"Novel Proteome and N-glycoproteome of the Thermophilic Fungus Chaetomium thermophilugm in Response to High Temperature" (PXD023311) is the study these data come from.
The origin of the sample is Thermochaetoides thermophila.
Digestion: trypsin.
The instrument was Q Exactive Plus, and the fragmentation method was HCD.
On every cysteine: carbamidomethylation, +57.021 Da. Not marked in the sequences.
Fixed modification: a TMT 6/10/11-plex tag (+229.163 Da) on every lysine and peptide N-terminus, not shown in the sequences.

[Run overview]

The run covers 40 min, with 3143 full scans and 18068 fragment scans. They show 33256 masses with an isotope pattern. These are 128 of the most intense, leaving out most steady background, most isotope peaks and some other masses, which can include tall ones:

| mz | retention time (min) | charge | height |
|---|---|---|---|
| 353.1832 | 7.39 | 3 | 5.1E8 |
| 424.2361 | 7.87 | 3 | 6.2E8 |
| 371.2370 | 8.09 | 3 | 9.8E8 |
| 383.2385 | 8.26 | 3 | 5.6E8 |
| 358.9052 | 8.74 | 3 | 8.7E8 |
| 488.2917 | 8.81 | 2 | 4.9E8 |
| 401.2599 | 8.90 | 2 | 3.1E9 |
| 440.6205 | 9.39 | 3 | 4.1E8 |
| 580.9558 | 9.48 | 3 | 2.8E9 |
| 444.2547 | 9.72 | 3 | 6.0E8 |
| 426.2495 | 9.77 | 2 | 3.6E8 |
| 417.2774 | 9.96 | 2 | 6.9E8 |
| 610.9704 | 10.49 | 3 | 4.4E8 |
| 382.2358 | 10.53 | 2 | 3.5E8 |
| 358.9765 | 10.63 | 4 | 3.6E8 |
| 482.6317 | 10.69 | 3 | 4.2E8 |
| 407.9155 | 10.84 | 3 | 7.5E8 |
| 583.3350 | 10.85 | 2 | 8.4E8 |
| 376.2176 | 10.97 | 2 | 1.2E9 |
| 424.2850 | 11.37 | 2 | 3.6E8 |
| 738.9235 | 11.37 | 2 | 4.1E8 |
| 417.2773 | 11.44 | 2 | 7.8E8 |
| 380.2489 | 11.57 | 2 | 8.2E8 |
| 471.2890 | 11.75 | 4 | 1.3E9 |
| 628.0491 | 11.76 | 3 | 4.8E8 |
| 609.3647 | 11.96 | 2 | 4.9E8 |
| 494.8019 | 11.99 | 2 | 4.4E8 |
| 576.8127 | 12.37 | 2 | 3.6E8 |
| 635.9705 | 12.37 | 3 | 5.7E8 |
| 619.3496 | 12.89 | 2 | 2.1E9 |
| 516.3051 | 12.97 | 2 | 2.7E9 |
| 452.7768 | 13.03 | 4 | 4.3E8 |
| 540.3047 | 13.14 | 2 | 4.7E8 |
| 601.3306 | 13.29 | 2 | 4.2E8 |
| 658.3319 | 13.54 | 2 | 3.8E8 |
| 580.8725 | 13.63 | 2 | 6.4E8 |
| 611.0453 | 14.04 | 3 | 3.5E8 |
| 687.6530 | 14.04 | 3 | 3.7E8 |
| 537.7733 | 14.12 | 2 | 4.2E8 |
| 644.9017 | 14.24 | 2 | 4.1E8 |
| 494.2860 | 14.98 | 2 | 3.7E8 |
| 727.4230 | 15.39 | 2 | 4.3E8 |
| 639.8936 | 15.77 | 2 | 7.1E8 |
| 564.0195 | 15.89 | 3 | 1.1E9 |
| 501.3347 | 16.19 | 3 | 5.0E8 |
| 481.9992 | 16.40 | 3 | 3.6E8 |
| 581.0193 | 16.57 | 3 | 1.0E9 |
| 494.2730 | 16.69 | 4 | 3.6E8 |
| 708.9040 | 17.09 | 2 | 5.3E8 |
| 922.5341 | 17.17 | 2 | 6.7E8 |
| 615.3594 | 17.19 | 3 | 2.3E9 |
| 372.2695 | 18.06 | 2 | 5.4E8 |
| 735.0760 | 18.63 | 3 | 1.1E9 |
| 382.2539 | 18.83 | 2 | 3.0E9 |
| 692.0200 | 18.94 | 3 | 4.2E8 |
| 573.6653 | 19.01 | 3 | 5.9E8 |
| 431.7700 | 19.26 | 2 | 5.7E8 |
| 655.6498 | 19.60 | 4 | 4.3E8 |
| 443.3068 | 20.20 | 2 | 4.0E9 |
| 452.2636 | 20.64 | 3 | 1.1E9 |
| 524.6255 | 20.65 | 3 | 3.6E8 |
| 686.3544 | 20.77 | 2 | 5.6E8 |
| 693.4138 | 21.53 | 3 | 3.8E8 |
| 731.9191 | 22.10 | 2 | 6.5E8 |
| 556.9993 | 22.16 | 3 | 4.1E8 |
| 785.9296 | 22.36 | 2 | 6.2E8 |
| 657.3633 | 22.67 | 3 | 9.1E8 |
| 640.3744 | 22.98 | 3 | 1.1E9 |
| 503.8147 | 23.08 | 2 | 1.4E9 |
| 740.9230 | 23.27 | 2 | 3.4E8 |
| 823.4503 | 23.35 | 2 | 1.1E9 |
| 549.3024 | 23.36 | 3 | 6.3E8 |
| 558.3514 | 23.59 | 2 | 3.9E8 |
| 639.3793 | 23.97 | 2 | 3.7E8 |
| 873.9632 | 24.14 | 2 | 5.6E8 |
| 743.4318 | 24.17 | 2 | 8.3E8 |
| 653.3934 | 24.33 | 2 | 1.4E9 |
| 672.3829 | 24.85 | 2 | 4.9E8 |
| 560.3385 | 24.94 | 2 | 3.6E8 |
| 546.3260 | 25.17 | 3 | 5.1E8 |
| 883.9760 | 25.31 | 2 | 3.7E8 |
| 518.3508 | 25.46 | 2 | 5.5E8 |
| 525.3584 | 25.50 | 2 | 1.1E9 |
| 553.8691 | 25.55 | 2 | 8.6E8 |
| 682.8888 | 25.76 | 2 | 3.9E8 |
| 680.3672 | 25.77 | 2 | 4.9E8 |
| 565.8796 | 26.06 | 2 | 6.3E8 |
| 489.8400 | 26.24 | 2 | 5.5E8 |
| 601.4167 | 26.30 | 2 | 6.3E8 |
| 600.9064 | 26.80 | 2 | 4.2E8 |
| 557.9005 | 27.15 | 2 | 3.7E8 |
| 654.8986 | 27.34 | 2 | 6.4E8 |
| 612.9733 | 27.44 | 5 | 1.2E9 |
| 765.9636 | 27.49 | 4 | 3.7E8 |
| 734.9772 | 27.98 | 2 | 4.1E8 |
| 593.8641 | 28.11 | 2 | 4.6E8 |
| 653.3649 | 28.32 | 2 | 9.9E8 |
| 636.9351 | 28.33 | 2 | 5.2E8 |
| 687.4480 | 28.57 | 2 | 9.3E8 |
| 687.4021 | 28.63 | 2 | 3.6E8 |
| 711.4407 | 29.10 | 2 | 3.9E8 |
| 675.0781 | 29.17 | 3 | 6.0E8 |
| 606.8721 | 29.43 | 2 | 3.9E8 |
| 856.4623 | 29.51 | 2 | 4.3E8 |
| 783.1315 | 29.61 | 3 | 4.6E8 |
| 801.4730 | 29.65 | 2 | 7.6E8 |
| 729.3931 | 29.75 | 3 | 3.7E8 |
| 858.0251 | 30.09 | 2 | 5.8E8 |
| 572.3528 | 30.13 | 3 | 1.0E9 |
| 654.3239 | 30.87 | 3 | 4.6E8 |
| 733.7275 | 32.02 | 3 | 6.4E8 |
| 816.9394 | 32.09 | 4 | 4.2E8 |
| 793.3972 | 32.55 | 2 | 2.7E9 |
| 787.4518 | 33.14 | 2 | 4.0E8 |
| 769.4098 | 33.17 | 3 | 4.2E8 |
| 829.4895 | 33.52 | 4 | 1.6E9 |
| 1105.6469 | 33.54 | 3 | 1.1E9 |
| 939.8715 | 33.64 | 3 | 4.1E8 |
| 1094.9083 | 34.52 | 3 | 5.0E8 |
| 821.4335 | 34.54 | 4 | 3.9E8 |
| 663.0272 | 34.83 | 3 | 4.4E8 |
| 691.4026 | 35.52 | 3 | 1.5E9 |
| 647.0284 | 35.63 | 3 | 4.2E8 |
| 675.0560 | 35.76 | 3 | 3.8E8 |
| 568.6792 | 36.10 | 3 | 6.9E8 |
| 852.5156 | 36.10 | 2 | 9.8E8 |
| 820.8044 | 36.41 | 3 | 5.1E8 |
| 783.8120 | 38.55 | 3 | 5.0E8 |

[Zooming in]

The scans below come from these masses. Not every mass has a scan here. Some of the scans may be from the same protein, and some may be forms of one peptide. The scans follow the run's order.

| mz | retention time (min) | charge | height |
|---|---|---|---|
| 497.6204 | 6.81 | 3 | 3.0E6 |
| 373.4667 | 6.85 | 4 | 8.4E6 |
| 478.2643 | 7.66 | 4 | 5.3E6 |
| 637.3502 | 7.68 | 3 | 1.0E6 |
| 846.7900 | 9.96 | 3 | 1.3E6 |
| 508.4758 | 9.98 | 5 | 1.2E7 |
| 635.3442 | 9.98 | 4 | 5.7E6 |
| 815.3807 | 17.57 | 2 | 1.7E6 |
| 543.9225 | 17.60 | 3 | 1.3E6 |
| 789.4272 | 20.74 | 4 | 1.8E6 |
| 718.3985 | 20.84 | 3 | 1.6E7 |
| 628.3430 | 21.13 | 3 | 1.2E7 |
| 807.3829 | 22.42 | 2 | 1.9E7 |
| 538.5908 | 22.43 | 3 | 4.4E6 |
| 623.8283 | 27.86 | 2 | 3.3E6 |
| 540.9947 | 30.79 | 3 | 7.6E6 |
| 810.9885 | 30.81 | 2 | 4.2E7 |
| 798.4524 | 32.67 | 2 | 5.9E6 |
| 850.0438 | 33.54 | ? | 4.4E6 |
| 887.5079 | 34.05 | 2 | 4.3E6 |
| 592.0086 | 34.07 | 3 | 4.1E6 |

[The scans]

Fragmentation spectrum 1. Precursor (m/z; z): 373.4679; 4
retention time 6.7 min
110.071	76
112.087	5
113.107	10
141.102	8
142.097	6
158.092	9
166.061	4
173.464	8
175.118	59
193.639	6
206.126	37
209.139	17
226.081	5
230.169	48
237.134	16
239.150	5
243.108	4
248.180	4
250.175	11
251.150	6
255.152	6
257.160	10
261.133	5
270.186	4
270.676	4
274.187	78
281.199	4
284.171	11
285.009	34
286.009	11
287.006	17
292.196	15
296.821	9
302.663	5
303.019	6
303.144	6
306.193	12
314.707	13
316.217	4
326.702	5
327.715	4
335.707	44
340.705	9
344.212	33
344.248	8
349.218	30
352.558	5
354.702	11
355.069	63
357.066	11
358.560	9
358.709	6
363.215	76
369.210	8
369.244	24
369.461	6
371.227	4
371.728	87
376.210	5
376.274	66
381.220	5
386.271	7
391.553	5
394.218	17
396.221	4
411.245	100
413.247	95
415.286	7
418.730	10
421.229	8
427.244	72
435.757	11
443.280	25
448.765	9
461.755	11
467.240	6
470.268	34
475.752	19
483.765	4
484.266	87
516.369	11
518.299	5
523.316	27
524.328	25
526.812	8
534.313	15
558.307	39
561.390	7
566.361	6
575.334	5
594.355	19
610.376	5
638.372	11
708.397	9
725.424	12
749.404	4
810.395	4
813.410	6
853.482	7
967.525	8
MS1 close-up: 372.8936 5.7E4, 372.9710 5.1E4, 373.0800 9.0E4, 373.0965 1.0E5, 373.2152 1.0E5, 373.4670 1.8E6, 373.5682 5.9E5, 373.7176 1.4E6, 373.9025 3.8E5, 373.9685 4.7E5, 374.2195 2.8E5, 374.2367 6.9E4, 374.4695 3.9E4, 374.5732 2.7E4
Assigned peaks: 175.12 is y1 +R; 274.19 is y2 +V; 411.25 is y3 +H; 206.13 is y3(2+); 524.33 is y4 +L; 638.37 is y5 +N; 386.27 is b1 +R; 193.64 is b1(2+); 270.68 is b3(2+) +PG; 306.19 is b4(2+) +A; 725.42 is b5 +N; 363.22 is b5(2+); 853.48 is b6 +Q; 427.24 is b6(2+); 967.53 is b7 +N; 484.27 is b7(2+); 158.09 is y1-NH3; 257.16 is y2-NH3; 394.22 is y3-NH3; 749.40 is y6-NH3; 523.32 is b3-NH3; 594.36 is b4-NH3; 708.40 is b5-NH3; 354.70 is b5-NH3(2+); 418.73 is b6-NH3(2+); 475.75 is b7-NH3(2+); 369.21 is precursor-NH3(4+); 209.14 is int(HV-CO); 237.13 is int(HV); 243.11 is int(NQ); 251.15 is int(LH); 110.07 is imm(H); 112.09 is imm(R-NH3); 230.17 is whole tag; 369.46 is precursor-NH3(4+) 13C
Best candidate: RPGANQNLHVR
Estimated confidence: 99%
Source protein: Phosphoketolase-like protein (CTHT_0017250, G0S2H5, Chaetomium thermophilum)

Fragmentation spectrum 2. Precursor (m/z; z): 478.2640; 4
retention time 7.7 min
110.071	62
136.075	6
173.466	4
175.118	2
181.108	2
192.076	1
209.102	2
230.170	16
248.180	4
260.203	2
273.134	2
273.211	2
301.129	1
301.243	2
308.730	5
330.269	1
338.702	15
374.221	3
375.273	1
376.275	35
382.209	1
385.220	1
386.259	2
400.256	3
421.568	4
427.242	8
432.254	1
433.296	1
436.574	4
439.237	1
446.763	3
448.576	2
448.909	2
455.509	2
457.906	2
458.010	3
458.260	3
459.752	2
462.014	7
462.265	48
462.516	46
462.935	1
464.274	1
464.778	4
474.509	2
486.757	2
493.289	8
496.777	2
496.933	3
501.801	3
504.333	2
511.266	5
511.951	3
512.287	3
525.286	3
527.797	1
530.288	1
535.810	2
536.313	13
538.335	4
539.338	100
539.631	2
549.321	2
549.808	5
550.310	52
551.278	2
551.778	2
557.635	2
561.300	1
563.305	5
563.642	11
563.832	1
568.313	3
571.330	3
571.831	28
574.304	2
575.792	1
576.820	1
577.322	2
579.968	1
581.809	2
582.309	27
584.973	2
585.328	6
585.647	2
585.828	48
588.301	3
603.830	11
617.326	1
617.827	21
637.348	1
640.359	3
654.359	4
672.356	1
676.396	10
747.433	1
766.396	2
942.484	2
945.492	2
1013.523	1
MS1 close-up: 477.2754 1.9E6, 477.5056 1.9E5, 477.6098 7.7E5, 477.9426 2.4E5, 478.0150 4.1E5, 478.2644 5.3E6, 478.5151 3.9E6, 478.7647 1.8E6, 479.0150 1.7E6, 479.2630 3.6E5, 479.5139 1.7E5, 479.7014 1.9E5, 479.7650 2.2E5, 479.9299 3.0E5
Assigned peaks: 376.28 is y1 +K; 539.34 is y2 +Y; 676.40 is y3 +H; 338.70 is y3(2+); 747.43 is y4 +A; 374.22 is y4(2+); 459.75 is y6(2+) +GN; 511.95 is y9(3+) +KEE; 432.25 is b3(2+) +M(+15.99)KE; 496.78 is b4(2+) +E; 525.29 is b5(2+) +G; 582.31 is b6(2+) +N; 617.83 is b7(2+) +A; 457.91 is b8(3+) +H; 462.27 is precursor-CH4SO(4+); 637.35 is precursor(3+); 110.07 is imm(H); 136.08 is imm(Y); 230.17 is whole tag; 462.52 is precursor-CH4SO(4+) 13C; 512.29 is y9(3+) 13C
Best candidate: M(+15.99)KEEGNAHYK
Estimated confidence: 99%
Source protein: J domain-containing protein (CTHT_0070140, G0SHI5, Chaetomium thermophilum)

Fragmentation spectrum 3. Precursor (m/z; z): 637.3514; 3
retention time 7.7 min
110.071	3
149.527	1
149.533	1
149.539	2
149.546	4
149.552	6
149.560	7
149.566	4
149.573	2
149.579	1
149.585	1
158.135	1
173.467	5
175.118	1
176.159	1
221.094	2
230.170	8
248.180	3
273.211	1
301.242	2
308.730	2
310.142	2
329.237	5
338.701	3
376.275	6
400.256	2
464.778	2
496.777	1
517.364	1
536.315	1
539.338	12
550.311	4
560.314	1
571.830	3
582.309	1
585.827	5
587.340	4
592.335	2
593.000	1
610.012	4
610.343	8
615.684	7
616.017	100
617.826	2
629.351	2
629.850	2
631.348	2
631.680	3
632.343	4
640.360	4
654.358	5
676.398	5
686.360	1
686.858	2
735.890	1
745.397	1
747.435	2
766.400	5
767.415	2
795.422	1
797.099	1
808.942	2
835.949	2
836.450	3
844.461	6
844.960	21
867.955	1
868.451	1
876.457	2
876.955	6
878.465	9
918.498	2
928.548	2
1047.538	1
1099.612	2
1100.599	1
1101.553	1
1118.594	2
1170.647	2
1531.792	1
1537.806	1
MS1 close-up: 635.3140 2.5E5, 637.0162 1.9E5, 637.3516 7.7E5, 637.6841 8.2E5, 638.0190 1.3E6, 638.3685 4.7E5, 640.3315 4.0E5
The same neutral mass as scan 2, in a different charge state and at about the same time. Recurring here: scan 2's b4(2+), b6(2+), b7(2+), y1, y2, y3, y3(2+) and y4.
Assigned peaks: 376.28 is y1 +K; 539.34 is y2 +Y; 676.40 is y3 +H; 338.70 is y3(2+); 747.44 is y4 +A; 918.50 is y6 +GN; 1047.54 is y7 +E; 496.78 is b4(2+); 582.31 is b6(2+) +GN; 617.83 is b7(2+) +A; 686.36 is b8(2+) +H; 928.55 is b4-CH4SO; 1099.61 is b6-CH4SO; 1170.65 is b7-CH4SO; 616.02 is precursor-CH4SO(3+); 631.35 is precursor-H2O(3+); 631.68 is precursor-NH3(3+); 110.07 is imm(H); 230.17 is whole tag; 686.86 is b8(2+) 13C
Best candidate: M(+15.99)KEEGNAHYK
Estimated confidence: 99%
Source protein: J domain-containing protein (CTHT_0070140, G0SHI5, Chaetomium thermophilum)

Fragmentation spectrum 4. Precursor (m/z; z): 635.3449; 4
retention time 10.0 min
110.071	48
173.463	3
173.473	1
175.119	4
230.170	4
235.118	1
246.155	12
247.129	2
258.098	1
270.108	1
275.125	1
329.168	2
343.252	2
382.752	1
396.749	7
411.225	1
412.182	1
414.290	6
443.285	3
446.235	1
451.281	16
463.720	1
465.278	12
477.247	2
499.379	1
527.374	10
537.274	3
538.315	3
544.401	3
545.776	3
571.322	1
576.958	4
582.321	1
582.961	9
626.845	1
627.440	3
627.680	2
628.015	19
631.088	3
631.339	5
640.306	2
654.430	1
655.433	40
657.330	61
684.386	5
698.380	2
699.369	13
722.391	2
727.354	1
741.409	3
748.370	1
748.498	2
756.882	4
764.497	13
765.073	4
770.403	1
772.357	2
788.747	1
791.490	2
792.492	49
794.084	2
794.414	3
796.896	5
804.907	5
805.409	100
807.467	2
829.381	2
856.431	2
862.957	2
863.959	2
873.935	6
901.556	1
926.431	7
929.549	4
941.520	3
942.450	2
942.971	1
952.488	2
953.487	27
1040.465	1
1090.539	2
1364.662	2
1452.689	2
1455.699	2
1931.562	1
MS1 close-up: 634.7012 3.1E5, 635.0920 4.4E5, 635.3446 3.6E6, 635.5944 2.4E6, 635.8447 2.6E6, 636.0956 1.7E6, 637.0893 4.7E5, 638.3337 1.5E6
Assigned peaks: 175.12 is y1 +R; 246.16 is y2 +A; 446.24 is y4 +AE; 657.33 is y6 +PN; 329.17 is y6(2+); 772.36 is y7 +D; 829.38 is y8 +G; 926.43 is y9 +P; 463.72 is y9(2+); 1040.47 is y10 +N; 699.37 is y11(2+) +K; 756.88 is y12(2+) +D; 805.41 is y13(2+) +P; 537.27 is y13(3+); 873.94 is y14(2+) +H; 582.96 is y14(3+); 343.25 is b1 +L; 414.29 is b2 +A; 527.37 is b3 +I; 655.43 is b4 +Q; 792.49 is b5 +H; 396.75 is b5(2+); 929.55 is b6 +H; 465.28 is b6(2+); 571.32 is b8(2+) +PD; 538.32 is b10(3+) +KN; 941.52 is b13(2+) +PGD; 628.02 is b13(3+); 698.38 is b15(3+) +PN; 765.07 is b17(3+) +AE; 788.75 is b18(3+) +A; 640.31 is y6-NH3; 748.37 is y12-NH3(2+); 796.90 is y13-NH3(2+); 499.38 is a3; 627.44 is a4; 764.50 is a5; 901.56 is a6; 631.09 is precursor-NH3(4+); 235.12 is int(HP); 247.13 is int(HH-CO); 270.11 is int(PGD); 275.13 is int(HH); 412.18 is int(PNAE); 684.39 is int(PDKN); 110.07 is imm(H); 230.17 is whole tag; 631.34 is precursor-NH3(4+) 13C
Best candidate: LAIQHHPDKNPGDPNAEAR
Estimated confidence: 99%
Source protein: J domain-containing protein (CTHT_0070140, G0SHI5, Chaetomium thermophilum)

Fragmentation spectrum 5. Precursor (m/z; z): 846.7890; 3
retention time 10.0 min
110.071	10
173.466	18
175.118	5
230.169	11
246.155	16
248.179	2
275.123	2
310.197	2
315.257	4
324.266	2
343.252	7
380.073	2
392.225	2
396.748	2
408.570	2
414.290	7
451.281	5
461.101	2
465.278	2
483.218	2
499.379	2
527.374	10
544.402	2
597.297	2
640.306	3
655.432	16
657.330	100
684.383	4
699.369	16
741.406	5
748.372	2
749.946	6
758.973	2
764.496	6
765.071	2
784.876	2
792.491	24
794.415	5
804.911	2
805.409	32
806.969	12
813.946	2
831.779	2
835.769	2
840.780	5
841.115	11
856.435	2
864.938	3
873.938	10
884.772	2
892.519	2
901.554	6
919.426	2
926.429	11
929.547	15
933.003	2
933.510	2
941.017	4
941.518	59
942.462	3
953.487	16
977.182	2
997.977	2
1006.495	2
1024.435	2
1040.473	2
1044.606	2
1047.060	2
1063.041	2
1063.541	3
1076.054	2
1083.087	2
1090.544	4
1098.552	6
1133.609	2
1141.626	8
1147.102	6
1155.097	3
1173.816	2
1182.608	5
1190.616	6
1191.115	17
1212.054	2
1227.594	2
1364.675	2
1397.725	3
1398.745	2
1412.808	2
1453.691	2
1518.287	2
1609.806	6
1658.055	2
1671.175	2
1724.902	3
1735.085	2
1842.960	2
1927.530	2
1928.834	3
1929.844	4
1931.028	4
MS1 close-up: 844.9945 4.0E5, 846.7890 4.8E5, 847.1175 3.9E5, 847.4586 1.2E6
The same neutral mass as scan 4, at another charge and at about the same time. Recurring here: that scan's y1, y2, y6, y9, y10, y11(2+), y13(2+) and y14(2+).
Assigned peaks: 175.12 is y1 +R; 246.16 is y2 +A; 657.33 is y6; 926.43 is y9 +PGD; 1040.47 is y10 +N; 1397.73 is y11 +K; 699.37 is y11(2+); 1609.81 is y13 +PD; 805.41 is y13(2+); 873.94 is y14(2+) +H; 942.46 is y15(2+) +H; 1006.50 is y16(2+) +Q; 1063.04 is y17(2+) +I; 1098.55 is y18(2+) +A; 343.25 is b1 +L; 414.29 is b2 +A; 527.37 is b3 +I; 655.43 is b4 +Q; 792.49 is b5 +H; 396.75 is b5(2+); 929.55 is b6 +H; 465.28 is b6(2+); 1141.63 is b8 +PD; 749.95 is b9(2+) +K; 806.97 is b10(2+) +N; 941.52 is b13(2+) +PGD; 1047.06 is b15(2+) +PN; 1147.10 is b17(2+) +AE; 640.31 is y6-NH3; 748.37 is y12-NH3(2+); 864.94 is y14-H2O(2+); 997.98 is y16-NH3(2+); 933.00 is b13-NH3(2+); 315.26 is a1; 499.38 is a3; 764.50 is a5; 901.55 is a6; 840.78 is precursor-H2O(3+); 841.12 is precursor-NH3(3+); 275.12 is int(HH); 483.22 is int(PNAEA); 684.38 is int(PDKN); 110.07 is imm(H); 230.17 is whole tag; 933.51 is b13-NH3(2+) 13C; 1063.54 is y17(2+) 13C
Best candidate: LAIQHHPDKNPGDPNAEAR
Estimated confidence: 99%
Source protein: J domain-containing protein (CTHT_0070140, G0SHI5, Chaetomium thermophilum)

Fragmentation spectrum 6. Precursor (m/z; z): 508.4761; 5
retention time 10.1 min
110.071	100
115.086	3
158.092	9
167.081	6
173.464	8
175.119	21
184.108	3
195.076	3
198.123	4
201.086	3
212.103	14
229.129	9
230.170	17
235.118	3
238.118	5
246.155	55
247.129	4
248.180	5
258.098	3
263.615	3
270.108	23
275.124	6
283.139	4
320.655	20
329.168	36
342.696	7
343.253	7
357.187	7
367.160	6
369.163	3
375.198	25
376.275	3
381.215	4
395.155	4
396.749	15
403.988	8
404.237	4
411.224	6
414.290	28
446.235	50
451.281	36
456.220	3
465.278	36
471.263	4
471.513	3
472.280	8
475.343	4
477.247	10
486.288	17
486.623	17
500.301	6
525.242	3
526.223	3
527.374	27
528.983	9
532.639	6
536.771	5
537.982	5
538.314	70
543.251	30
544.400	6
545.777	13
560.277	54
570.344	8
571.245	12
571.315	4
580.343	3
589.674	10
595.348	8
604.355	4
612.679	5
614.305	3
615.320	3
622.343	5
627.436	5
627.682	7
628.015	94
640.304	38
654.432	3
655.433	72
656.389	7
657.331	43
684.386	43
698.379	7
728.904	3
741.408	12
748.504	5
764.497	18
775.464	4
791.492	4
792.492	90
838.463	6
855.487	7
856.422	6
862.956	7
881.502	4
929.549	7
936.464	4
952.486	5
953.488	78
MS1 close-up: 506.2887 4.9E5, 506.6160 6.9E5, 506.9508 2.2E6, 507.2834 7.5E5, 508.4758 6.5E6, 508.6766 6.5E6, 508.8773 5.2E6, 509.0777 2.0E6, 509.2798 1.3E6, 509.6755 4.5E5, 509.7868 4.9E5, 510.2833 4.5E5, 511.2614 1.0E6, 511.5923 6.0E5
The same neutral mass as scan 5, at another charge and at about the same time. Shared peaks include scan 5's b4, b5, b5(2+), b6, b6(2+), y1, y2 and y6.
Assigned peaks: 175.12 is y1 +R; 246.16 is y2 +A; 375.20 is y3 +E; 446.24 is y4 +A; 560.28 is y5 +N; 657.33 is y6 +P; 329.17 is y6(2+); 343.25 is b1 +L; 414.29 is b2 +A; 527.37 is b3 +I; 655.43 is b4 +Q; 792.49 is b5 +H; 396.75 is b5(2+); 929.55 is b6 +H; 465.28 is b6(2+); 571.32 is b8(2+) +PD; 381.22 is b8(3+); 500.30 is b9(3+) +K; 538.31 is b10(3+) +N; 855.49 is b11(2+) +P; 589.67 is b12(3+) +G; 628.02 is b13(3+) +D; 698.38 is b15(3+) +PN; 158.09 is y1-NH3; 229.13 is y2-NH3; 357.19 is y3-H2O; 543.25 is y5-NH3; 640.30 is y6-NH3; 320.66 is y6-NH3(2+); 775.46 is b5-NH3; 627.44 is a4; 764.50 is a5; 184.11 is int(NP-CO); 201.09 is int(AE); 212.10 is int(NP); 235.12 is int(HP); 247.13 is int(HH-CO); 270.11 is int(PGD); 275.12 is int(HH); 283.14 is int(PNA); 367.16 is int(PGDP); 570.34 is int(PDK); 684.39 is int(PDKN); 838.46 is int(PDKNPG); 110.07 is imm(H); 230.17 is whole tag
Best candidate: LAIQHHPDKNPGDPNAEAR
Estimated confidence: 99%
Source protein: J domain-containing protein (CTHT_0070140, G0SHI5, Chaetomium thermophilum)

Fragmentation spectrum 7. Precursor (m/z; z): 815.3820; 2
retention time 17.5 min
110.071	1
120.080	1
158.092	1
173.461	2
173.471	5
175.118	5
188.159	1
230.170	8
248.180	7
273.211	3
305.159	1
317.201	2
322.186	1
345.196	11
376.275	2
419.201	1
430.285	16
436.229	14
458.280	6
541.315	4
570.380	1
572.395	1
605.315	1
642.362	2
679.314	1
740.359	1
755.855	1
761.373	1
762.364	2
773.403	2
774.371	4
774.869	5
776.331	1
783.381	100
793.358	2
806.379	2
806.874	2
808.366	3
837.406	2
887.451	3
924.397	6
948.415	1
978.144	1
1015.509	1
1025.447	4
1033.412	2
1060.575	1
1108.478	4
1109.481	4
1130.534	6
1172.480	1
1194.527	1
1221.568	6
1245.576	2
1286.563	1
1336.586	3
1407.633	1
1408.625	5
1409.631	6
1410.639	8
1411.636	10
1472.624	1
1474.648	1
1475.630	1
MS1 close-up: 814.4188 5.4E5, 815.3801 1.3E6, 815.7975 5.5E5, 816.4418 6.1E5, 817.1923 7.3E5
Assigned peaks: 175.12 is y1 +R; 322.19 is y2 +F; 436.23 is y3 +N; 679.31 is y5 +QD; 793.36 is y6 +N; 924.40 is y7 +M; 1025.45 is y8 +T; 1172.48 is y9 +M(+15.99); 345.20 is b1 +D; 458.28 is b2 +I; 605.32 is b3 +M(+15.99); 837.41 is b5 +TM; 1194.53 is b8 +NQD; 158.09 is y1-NH3; 305.16 is y2-NH3; 419.20 is y3-NH3; 776.33 is y6-NH3; 1108.48 is y9-CH4SO; 1221.57 is y10-CH4SO; 541.32 is b3-CH4SO; 642.36 is b4-CH4SO; 773.40 is b5-CH4SO; 887.45 is b6-CH4SO; 1015.51 is b7-CH4SO; 1130.53 is b8-CH4SO; 317.20 is a1; 430.29 is a2; 783.38 is precursor-CH4SO(2+); 806.38 is precursor-H2O(2+); 806.87 is precursor-NH3(2+); 120.08 is imm(F); 230.17 is whole tag; 1109.48 is y9-CH4SO 13C
Best candidate: DIM(+15.99)TMNQDNFR
Estimated confidence: 99%
Source protein: Phosphoketolase-like protein (CTHT_0017250, G0S2H5, Chaetomium thermophilum)

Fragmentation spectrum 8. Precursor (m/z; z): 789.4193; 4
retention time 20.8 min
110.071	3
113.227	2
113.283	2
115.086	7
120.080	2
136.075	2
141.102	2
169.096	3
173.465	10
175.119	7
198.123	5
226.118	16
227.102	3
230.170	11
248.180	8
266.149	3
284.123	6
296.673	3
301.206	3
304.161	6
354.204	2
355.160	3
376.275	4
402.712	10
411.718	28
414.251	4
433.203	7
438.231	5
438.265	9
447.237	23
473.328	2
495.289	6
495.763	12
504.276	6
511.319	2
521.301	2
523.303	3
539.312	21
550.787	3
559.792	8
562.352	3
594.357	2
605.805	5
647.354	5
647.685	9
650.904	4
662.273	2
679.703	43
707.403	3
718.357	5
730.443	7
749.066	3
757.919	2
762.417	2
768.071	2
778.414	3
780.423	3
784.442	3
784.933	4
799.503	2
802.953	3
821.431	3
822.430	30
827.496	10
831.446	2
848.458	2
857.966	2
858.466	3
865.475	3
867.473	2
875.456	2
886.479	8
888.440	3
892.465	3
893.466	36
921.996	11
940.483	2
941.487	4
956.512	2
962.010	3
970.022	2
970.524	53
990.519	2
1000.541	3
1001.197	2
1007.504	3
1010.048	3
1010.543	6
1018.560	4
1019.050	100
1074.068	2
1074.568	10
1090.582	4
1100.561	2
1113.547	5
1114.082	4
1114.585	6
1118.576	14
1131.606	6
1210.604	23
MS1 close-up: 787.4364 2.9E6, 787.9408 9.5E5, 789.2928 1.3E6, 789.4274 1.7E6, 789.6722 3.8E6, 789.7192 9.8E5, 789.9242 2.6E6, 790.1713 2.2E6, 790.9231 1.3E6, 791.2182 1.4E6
Assigned peaks: 175.12 is y1 +R; 304.16 is y2 +E; 433.20 is y3 +E; 662.27 is y5 +ND; 888.44 is y7 +LL; 1113.55 is y9 +PQ; 1210.60 is y10 +P; 605.81 is y10(2+); 857.97 is y12(2+) +FK; 886.48 is y13(2+) +G; 922.00 is y14(2+) +A; 970.52 is y15(2+) +P; 647.35 is y15(3+); 1019.05 is y16(2+) +P; 679.70 is y16(3+); 1131.61 is y18(2+) +PQ; 778.41 is y19(3+) +A; 301.21 is b1 +A; 438.27 is b2 +H; 539.31 is b3 +T; 707.40 is b5 +PA; 354.20 is b5(2+); 822.43 is b6 +D; 411.72 is b6(2+); 893.47 is b7 +A; 447.24 is b7(2+); 990.52 is b8 +P; 495.76 is b8(2+); 1118.58 is b9 +Q; 559.79 is b9(2+); 962.01 is y15-NH3(2+); 1010.05 is y16-H2O(2+); 1010.54 is y16-NH3(2+); 1074.07 is y17-H2O(2+); 1074.57 is y17-NH3(2+); 521.30 is b3-H2O; 402.71 is b6-H2O(2+); 875.46 is b7-H2O; 438.23 is b7-H2O(2+); 1100.56 is b9-H2O; 550.79 is b9-H2O(2+); 511.32 is a3; 865.48 is a7; 1090.58 is a9; 141.10 is int(PA-CO); 169.10 is int(PA); 198.12 is int(PQ-CO); 226.12 is int(PQ); 266.15 is int(PPA); 284.12 is int(PAD); 355.16 is int(PADA); 562.35 is int(GFK); 730.44 is int(PAGFK); 827.50 is int(PPAGFK); 110.07 is imm(H); 120.08 is imm(F); 230.17 is whole tag; 647.69 is y15(3+) 13C; 858.47 is y12(2+) 13C
Best candidate: AHTPADAPQPPAGFKPPQLLNDEER
Estimated confidence: 99%
Source protein: C2H2-type domain-containing protein (CTHT_0023000, G0S4J0, Chaetomium thermophilum)

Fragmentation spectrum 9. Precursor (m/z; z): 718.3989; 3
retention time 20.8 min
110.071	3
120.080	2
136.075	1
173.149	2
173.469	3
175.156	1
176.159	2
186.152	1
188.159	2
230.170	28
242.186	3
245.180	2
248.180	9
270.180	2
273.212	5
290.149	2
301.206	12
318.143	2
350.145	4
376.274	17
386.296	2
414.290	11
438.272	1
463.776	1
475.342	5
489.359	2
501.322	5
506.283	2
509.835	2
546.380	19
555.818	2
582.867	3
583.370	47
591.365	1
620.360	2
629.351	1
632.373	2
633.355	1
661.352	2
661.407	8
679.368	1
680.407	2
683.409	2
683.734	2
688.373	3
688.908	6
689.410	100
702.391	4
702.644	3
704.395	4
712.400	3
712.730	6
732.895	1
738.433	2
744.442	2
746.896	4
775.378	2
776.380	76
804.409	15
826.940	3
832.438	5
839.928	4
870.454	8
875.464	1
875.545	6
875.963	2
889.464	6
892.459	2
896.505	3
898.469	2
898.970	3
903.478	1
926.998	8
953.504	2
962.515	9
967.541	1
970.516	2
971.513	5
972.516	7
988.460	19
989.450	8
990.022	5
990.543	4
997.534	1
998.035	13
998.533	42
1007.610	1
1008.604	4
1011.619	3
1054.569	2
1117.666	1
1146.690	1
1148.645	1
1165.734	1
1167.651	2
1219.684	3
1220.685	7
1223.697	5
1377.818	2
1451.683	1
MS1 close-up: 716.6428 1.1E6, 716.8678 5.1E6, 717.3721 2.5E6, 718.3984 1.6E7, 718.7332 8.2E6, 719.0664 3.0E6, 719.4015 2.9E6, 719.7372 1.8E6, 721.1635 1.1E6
Assigned peaks: 376.27 is y1 +K; 475.34 is y2 +V; 546.38 is y3 +A; 661.41 is y4 +D; 509.84 is y5(2+) +K; 1165.73 is y6 +F; 583.37 is y6(2+); 1377.82 is y8 +PD; 689.41 is y8(2+); 826.94 is y10(2+) +CD; 870.45 is y11(2+) +S; 927.00 is y12(2+) +L; 301.21 is b1 +A; 414.29 is b2 +L; 501.32 is b3 +S; 661.35 is b4 +C; 776.38 is b5 +D; 988.46 is b7 +PD; 746.90 is b9(2+) +FK; 804.41 is b10(2+) +D; 839.93 is b11(2+) +A; 889.46 is b12(2+) +V; 632.37 is y7-NH3(2+); 680.41 is y8-H2O(2+); 273.21 is a1; 386.30 is a2; 633.36 is a4; 712.40 is precursor-H2O(3+); 712.73 is precursor-NH3(3+); 620.36 is int(DFK); 832.44 is int(PDFKD); 903.48 is int(PDFKDA); 120.08 is imm(F); 230.17 is whole tag
Best candidate: ALSCDPDFKDAVK
Estimated confidence: 99%
Source protein: J domain-containing protein (CTHT_0070140, G0SHI5, Chaetomium thermophilum)

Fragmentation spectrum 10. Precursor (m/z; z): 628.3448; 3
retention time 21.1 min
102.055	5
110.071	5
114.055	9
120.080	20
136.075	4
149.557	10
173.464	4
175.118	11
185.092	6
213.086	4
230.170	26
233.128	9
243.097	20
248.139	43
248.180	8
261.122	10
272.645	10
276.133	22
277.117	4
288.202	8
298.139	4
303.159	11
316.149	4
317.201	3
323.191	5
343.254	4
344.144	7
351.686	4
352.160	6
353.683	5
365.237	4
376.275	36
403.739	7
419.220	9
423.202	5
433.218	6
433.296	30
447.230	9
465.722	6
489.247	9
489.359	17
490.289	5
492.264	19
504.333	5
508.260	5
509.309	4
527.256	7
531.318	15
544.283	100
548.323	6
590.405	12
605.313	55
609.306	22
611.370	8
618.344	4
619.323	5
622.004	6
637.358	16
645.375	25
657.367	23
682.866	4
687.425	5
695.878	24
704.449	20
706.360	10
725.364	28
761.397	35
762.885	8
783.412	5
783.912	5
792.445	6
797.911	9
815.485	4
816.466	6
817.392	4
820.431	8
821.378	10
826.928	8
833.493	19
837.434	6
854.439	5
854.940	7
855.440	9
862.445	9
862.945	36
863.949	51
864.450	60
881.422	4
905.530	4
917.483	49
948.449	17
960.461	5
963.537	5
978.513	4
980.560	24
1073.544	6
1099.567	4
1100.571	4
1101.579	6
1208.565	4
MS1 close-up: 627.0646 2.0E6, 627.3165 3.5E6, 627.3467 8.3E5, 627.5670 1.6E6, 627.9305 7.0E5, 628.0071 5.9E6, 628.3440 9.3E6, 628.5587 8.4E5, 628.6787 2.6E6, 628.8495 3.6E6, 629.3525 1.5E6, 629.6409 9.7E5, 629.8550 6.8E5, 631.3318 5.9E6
Assigned peaks: 376.28 is y1 +K; 433.30 is y2 +G; 548.32 is y3 +D; 645.38 is y4 +P; 323.19 is y4(2+); 792.45 is y5 +F; 905.53 is y6 +L; 531.32 is y7(2+) +R; 637.36 is y9(2+) +PD; 783.41 is y11(2+) +YE; 317.20 is b1 +S; 609.31 is b3 +YE; 706.36 is b4 +P; 489.25 is b6(2+) +DR; 619.32 is b8(2+) +LF; 725.36 is b10(2+) +PD; 960.46 is b6-NH3; 1073.54 is b7-NH3; 622.00 is precursor-H2O(3+); 102.06 is imm(E); 120.08 is imm(F); 136.08 is imm(Y); 230.17 is whole tag; 783.91 is y11(2+) 13C
Best candidate: SYEPDRLFPDGK at M+1
Estimated confidence: 99%
Source protein: Phosphoketolase-like protein (CTHT_0017250, G0S2H5, Chaetomium thermophilum)

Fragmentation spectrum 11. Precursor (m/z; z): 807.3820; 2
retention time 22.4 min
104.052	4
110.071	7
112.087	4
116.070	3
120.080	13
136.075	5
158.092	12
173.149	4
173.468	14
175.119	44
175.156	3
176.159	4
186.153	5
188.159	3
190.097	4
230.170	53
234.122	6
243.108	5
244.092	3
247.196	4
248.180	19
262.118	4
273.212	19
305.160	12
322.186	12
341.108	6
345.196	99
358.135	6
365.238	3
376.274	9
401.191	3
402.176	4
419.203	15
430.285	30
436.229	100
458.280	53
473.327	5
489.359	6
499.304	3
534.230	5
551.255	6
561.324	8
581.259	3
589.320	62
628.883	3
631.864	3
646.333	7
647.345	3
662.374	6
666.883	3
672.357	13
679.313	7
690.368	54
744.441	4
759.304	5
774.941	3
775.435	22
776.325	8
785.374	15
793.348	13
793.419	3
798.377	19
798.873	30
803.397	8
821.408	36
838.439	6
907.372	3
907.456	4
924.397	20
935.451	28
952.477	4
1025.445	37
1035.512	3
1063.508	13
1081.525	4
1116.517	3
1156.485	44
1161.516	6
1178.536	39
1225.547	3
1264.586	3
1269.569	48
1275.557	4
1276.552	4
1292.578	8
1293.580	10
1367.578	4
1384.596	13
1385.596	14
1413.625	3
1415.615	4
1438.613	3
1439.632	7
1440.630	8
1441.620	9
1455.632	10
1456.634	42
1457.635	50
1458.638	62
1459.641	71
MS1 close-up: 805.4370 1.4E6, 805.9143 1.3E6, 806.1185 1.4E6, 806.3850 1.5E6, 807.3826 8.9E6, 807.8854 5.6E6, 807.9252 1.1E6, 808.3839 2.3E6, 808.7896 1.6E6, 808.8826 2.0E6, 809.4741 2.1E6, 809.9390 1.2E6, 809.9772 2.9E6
Against scan 7, the neutral mass is about 16.00 Da lighter. Shared peaks include that scan's b1, b2, y1, y2, y3, y5, y7 and y8. Shifted by that mass: scan 7's b3 to 589.32, b5 to 821.41, b8 to 1178.54, y9 to 1156.49.
Assigned peaks: 175.12 is y1 +R; 322.19 is y2 +F; 436.23 is y3 +N; 551.26 is y4 +D; 679.31 is y5 +Q; 924.40 is y7 +MN; 1025.45 is y8 +T; 1156.49 is y9 +M; 1269.57 is y10 +I; 345.20 is b1 +D; 458.28 is b2 +I; 589.32 is b3 +M; 690.37 is b4 +T; 821.41 is b5 +M; 935.45 is b6 +N; 1063.51 is b7 +Q; 1178.54 is b8 +D; 1292.58 is b9 +N; 158.09 is y1-NH3; 305.16 is y2-NH3; 419.20 is y3-NH3; 534.23 is y4-NH3; 776.33 is y6-NH3; 907.37 is y7-NH3; 672.36 is b4-H2O; 803.40 is b5-H2O; 1161.52 is b8-NH3; 1275.56 is b9-NH3; 430.29 is a2; 561.32 is a3; 662.37 is a4; 907.46 is a6; 1035.51 is a7; 1264.59 is a9; 798.38 is precursor-H2O(2+); 798.87 is precursor-NH3(2+); 234.12 is int(NF-CO); 243.11 is int(NQ); 244.09 is int(QD); 262.12 is int(NF); 358.14 is int(NQD); 104.05 is imm(M); 112.09 is imm(R-NH3); 120.08 is imm(F); 230.17 is whole tag; 1276.55 is b9-NH3 13C; 1293.58 is b9 13C
Best candidate: DIMTMNQDNFR
Estimated confidence: 99%
Source protein: Phosphoketolase-like protein (CTHT_0017250, G0S2H5, Chaetomium thermophilum)

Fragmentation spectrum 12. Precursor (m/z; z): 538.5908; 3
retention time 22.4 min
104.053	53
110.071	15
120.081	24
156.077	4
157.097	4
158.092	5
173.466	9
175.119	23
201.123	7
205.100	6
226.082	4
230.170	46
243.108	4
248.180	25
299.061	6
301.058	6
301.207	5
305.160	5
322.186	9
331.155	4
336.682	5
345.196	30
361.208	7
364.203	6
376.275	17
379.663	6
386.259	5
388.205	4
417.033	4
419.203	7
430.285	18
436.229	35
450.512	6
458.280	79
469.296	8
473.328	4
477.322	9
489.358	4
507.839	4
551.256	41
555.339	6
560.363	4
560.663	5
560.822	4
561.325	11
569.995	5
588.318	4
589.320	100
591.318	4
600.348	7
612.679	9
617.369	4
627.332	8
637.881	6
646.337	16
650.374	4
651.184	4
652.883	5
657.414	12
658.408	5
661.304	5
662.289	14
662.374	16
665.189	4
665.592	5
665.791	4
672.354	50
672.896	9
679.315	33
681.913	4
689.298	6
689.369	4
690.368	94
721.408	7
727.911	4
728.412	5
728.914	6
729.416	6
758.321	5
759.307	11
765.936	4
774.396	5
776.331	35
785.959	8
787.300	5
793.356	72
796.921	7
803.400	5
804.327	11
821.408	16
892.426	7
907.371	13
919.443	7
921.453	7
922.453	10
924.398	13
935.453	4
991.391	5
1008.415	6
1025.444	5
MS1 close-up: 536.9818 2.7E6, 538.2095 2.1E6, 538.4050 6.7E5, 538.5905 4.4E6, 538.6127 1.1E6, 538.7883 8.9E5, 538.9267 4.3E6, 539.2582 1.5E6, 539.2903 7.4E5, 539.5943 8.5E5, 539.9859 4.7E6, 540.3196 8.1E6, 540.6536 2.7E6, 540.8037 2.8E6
The same neutral mass as scan 11, in a different charge state and at about the same time. Recurring here: that scan's b6, y1, y2, y3, y4, y5, y7 and y8.
Assigned peaks: 175.12 is y1 +R; 322.19 is y2 +F; 436.23 is y3 +N; 551.26 is y4 +D; 679.32 is y5 +Q; 793.36 is y6 +N; 924.40 is y7 +M; 1025.44 is y8 +T; 345.20 is b1 +D; 458.28 is b2 +I; 589.32 is b3 +M; 690.37 is b4 +T; 821.41 is b5 +M; 935.45 is b6 +N; 158.09 is y1-NH3; 305.16 is y2-NH3; 419.20 is y3-NH3; 661.30 is y5-H2O; 662.29 is y5-NH3; 331.16 is y5-H2O(2+); 776.33 is y6-NH3; 907.37 is y7-NH3; 1008.42 is y8-NH3; 672.35 is b4-H2O; 803.40 is b5-H2O; 430.29 is a2; 561.33 is a3; 662.37 is a4; 243.11 is int(NQ); 104.05 is imm(M); 120.08 is imm(F); 230.17 is whole tag
Best candidate: DIMTMNQDNFR
Estimated confidence: 99%
Source protein: Phosphoketolase-like protein (CTHT_0017250, G0S2H5, Chaetomium thermophilum)

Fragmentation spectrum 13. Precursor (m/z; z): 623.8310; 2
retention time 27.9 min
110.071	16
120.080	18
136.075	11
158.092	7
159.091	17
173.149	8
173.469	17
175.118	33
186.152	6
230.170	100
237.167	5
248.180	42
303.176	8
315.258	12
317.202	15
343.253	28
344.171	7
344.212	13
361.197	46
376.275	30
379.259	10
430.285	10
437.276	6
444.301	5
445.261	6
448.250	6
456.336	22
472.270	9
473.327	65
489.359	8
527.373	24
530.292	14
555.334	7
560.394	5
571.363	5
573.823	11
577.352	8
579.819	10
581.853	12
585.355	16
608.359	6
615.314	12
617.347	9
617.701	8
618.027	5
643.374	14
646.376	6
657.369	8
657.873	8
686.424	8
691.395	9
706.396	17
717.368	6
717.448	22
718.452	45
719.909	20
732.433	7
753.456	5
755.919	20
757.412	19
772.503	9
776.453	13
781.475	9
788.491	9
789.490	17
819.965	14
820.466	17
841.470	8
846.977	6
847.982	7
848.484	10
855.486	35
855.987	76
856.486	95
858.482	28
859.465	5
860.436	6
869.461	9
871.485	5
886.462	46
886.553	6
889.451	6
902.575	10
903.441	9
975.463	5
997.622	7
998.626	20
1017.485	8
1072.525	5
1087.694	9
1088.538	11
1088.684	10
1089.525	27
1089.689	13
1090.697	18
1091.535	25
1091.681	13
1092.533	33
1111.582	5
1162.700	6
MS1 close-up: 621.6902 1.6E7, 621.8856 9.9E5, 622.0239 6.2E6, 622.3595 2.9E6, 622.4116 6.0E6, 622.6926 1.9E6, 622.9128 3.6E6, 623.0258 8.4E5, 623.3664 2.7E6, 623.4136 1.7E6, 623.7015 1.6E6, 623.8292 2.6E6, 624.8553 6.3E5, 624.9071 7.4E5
Assigned peaks: 175.12 is y1 +R; 361.20 is y2 +W; 717.37 is y5 +LNE; 903.44 is y6 +W; 344.21 is b1 +N; 530.29 is b2 +W; 643.37 is b3 +L; 757.41 is b4 +N; 886.46 is b5 +E; 1072.53 is b6 +W; 158.09 is y1-NH3; 344.17 is y2-NH3; 615.31 is precursor-NH3(2+); 159.09 is imm(W); 230.17 is whole tag
Best candidate: NWLNEWR
Estimated confidence: 99%
Source protein: Uncharacterized protein (CTHT_0067230, G0SGQ9, Chaetomium thermophilum)

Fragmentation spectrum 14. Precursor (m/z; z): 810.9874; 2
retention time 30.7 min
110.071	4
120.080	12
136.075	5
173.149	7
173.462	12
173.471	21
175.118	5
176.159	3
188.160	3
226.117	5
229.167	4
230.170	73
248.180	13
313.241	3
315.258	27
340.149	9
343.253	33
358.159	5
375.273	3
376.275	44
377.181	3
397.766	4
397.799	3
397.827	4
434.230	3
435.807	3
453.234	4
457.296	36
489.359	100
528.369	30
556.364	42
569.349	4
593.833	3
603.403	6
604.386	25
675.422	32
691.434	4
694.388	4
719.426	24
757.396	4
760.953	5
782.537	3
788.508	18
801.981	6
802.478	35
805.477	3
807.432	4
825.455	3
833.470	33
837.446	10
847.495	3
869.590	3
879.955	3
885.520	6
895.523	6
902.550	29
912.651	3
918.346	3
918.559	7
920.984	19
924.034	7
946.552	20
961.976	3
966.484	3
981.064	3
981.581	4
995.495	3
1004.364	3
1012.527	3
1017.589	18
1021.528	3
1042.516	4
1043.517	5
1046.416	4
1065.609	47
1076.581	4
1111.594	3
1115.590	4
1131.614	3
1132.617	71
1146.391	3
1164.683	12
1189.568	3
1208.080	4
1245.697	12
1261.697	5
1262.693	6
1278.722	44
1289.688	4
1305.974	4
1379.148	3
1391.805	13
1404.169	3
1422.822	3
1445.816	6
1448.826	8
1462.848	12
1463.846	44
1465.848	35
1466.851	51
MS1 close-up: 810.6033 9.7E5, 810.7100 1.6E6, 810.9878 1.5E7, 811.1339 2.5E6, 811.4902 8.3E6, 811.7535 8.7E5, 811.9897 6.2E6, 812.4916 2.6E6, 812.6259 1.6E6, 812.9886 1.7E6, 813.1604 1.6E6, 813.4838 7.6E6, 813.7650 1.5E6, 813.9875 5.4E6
Assigned peaks: 376.28 is y1 +K; 489.36 is y2 +L; 604.39 is y3 +D; 675.42 is y4 +A; 788.51 is y5 +L; 902.55 is y6 +N; 1065.61 is y7 +Y; 1164.68 is y8 +V; 1278.72 is y9 +N; 343.25 is b1 +I; 457.30 is b2 +N; 556.36 is b3 +V; 719.43 is b4 +Y; 833.47 is b5 +N; 946.55 is b6 +L; 1017.59 is b7 +A; 1132.62 is b8 +D; 1245.70 is b9 +L; 885.52 is y6-NH3; 1261.70 is y9-NH3; 1115.59 is b8-NH3; 315.26 is a1; 528.37 is a3; 691.43 is a4; 805.48 is a5; 918.56 is a6; 801.98 is precursor-H2O(2+); 802.48 is precursor-NH3(2+); 377.18 is int(NVY); 136.08 is imm(Y); 230.17 is whole tag; 1262.69 is y9-NH3 13C
Best candidate: INVYNLADLK
Estimated confidence: 99%
Source protein: Signal peptidase complex subunit 2 (CTHT_0009190, G0S091, Chaetomium thermophilum)

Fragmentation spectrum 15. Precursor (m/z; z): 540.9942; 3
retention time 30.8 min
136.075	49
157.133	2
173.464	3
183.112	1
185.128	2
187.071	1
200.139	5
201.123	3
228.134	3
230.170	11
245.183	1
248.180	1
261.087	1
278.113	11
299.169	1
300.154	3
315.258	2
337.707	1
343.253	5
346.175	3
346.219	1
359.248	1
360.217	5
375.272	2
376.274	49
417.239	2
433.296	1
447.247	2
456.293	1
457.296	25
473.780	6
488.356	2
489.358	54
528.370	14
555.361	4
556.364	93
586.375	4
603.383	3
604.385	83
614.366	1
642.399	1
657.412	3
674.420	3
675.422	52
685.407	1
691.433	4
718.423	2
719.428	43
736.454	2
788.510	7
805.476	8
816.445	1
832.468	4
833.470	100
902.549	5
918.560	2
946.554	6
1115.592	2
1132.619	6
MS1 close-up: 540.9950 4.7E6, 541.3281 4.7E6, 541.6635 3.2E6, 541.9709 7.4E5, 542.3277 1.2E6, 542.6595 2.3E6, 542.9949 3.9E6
The same neutral mass as scan 14, at another charge and at about the same time. Shared peaks include that scan's b6, b8, y1, y2, y3, y4, y5 and y6.
Assigned peaks: 376.27 is y1 +K; 489.36 is y2 +L; 245.18 is y2(2+); 604.39 is y3 +D; 675.42 is y4 +A; 788.51 is y5 +L; 902.55 is y6 +N; 343.25 is b1 +I; 457.30 is b2 +N; 556.36 is b3 +V; 719.43 is b4 +Y; 833.47 is b5 +N; 946.55 is b6 +L; 1132.62 is b8 +AD; 359.25 is y1-NH3; 586.38 is y3-H2O; 657.41 is y4-H2O; 816.45 is b5-NH3; 1115.59 is b8-NH3; 315.26 is a1; 528.37 is a3; 691.43 is a4; 805.48 is a5; 918.56 is a6; 157.13 is int(LA-CO); 185.13 is int(LA); 187.07 is int(AD); 200.14 is int(NL-CO); 228.13 is int(NL); 278.11 is int(YN); 299.17 is int(NLA); 300.15 is int(LAD); 136.08 is imm(Y); 230.17 is whole tag
Best candidate: INVYNLADLK
Estimated confidence: 99%
Source protein: Signal peptidase complex subunit 2 (CTHT_0009190, G0S091, Chaetomium thermophilum)

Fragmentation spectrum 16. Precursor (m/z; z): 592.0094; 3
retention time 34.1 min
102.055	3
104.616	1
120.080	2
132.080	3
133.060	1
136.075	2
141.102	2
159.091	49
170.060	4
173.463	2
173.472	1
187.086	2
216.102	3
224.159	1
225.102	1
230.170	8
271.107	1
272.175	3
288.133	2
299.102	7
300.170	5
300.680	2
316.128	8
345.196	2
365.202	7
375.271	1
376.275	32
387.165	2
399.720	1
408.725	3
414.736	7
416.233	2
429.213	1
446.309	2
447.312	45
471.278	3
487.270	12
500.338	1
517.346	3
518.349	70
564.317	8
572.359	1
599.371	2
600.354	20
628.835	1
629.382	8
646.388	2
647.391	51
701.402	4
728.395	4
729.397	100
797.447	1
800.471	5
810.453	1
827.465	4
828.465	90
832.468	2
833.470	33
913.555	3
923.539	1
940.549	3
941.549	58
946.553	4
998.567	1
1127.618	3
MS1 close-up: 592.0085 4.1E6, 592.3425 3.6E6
Assigned peaks: 376.28 is y1 +K; 447.31 is y2 +A; 224.16 is y2(2+); 518.35 is y3 +A; 647.39 is y4 +E; 833.47 is y5 +W; 946.55 is y6 +L; 345.20 is b1 +D; 416.23 is b2 +A; 487.27 is b3 +A; 600.35 is b4 +L; 729.40 is b5 +E; 828.47 is b6 +V; 941.55 is b7 +L; 1127.62 is b8 +W; 500.34 is y3-H2O; 629.38 is y4-H2O; 408.73 is y5-NH3(2+); 810.45 is b6-H2O; 923.54 is b7-H2O; 572.36 is a4; 701.40 is a5; 800.47 is a6; 913.56 is a7; 272.18 is int(LW-CO); 288.13 is int(WE-CO); 300.17 is int(LW); 316.13 is int(WE); 387.17 is int(WEA); 429.21 is int(LWE); 102.06 is imm(E); 159.09 is imm(W); 230.17 is whole tag
Best candidate: DAALEVLWEAAK
Estimated confidence: 99%
Source protein: Ribonuclease (CTHT_0007470, G0RYQ0, Chaetomium thermophilum)

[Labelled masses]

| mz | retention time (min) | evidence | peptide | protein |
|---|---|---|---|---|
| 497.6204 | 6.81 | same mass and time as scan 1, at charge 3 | RPGANQNLHVR | Phosphoketolase-like protein (G0S2H5) |
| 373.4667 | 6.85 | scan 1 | RPGANQNLHVR | Phosphoketolase-like protein (G0S2H5) |
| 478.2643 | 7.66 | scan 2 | M(+15.99)KEEGNAHYK | J domain-containing protein (G0SHI5) |
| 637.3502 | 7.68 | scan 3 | M(+15.99)KEEGNAHYK | J domain-containing protein (G0SHI5) |
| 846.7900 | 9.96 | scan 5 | LAIQHHPDKNPGDPNAEAR | J domain-containing protein (G0SHI5) |
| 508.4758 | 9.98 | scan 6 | LAIQHHPDKNPGDPNAEAR | J domain-containing protein (G0SHI5) |
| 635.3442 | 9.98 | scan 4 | LAIQHHPDKNPGDPNAEAR | J domain-containing protein (G0SHI5) |
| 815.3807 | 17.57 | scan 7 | DIM(+15.99)TMNQDNFR | Phosphoketolase-like protein (G0S2H5) |
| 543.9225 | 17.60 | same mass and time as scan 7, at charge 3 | DIM(+15.99)TMNQDNFR | Phosphoketolase-like protein (G0S2H5) |
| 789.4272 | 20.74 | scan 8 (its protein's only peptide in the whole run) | AHTPADAPQPPAGFKPPQLLNDEER | C2H2-type domain-containing protein (G0S4J0) (rests on one peptide) |
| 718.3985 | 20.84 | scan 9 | ALSCDPDFKDAVK | J domain-containing protein (G0SHI5) |
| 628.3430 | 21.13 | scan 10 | SYEPDRLFPDGK at M+1 | Phosphoketolase-like protein (G0S2H5) |
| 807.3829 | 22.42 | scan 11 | DIMTMNQDNFR | Phosphoketolase-like protein (G0S2H5) |
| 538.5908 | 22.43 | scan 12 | DIMTMNQDNFR | Phosphoketolase-like protein (G0S2H5) |
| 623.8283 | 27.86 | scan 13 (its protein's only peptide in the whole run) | NWLNEWR | Uncharacterized protein (G0SGQ9) (rests on one peptide) |
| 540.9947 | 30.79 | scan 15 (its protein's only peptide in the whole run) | INVYNLADLK | Signal peptidase complex subunit 2 (G0S091) (rests on one peptide) |
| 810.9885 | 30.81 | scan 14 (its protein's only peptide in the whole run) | INVYNLADLK | Signal peptidase complex subunit 2 (G0S091) (rests on one peptide) |
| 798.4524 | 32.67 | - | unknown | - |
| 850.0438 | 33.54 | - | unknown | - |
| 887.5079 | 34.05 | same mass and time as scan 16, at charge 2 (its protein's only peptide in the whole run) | DAALEVLWEAAK | Ribonuclease (G0RYQ0) (rests on one peptide) |
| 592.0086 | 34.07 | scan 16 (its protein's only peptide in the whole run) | DAALEVLWEAAK | Ribonuclease (G0RYQ0) (rests on one peptide) |

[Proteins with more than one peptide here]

- Scans 1, 7, 10, 11 and 12: 3 peptides of Phosphoketolase-like protein (CTHT_0017250, G0S2H5, Chaetomium thermophilum). These scans cover residues 351-362, 425-435 and 725-735 of its 829 residues.
- Scans 2, 3, 4, 5, 6 and 9: 3 peptides of J domain-containing protein (CTHT_0070140, G0SHI5, Chaetomium thermophilum). These scans cover residues 596-608, 619-628 and 765-783 of its 877 residues.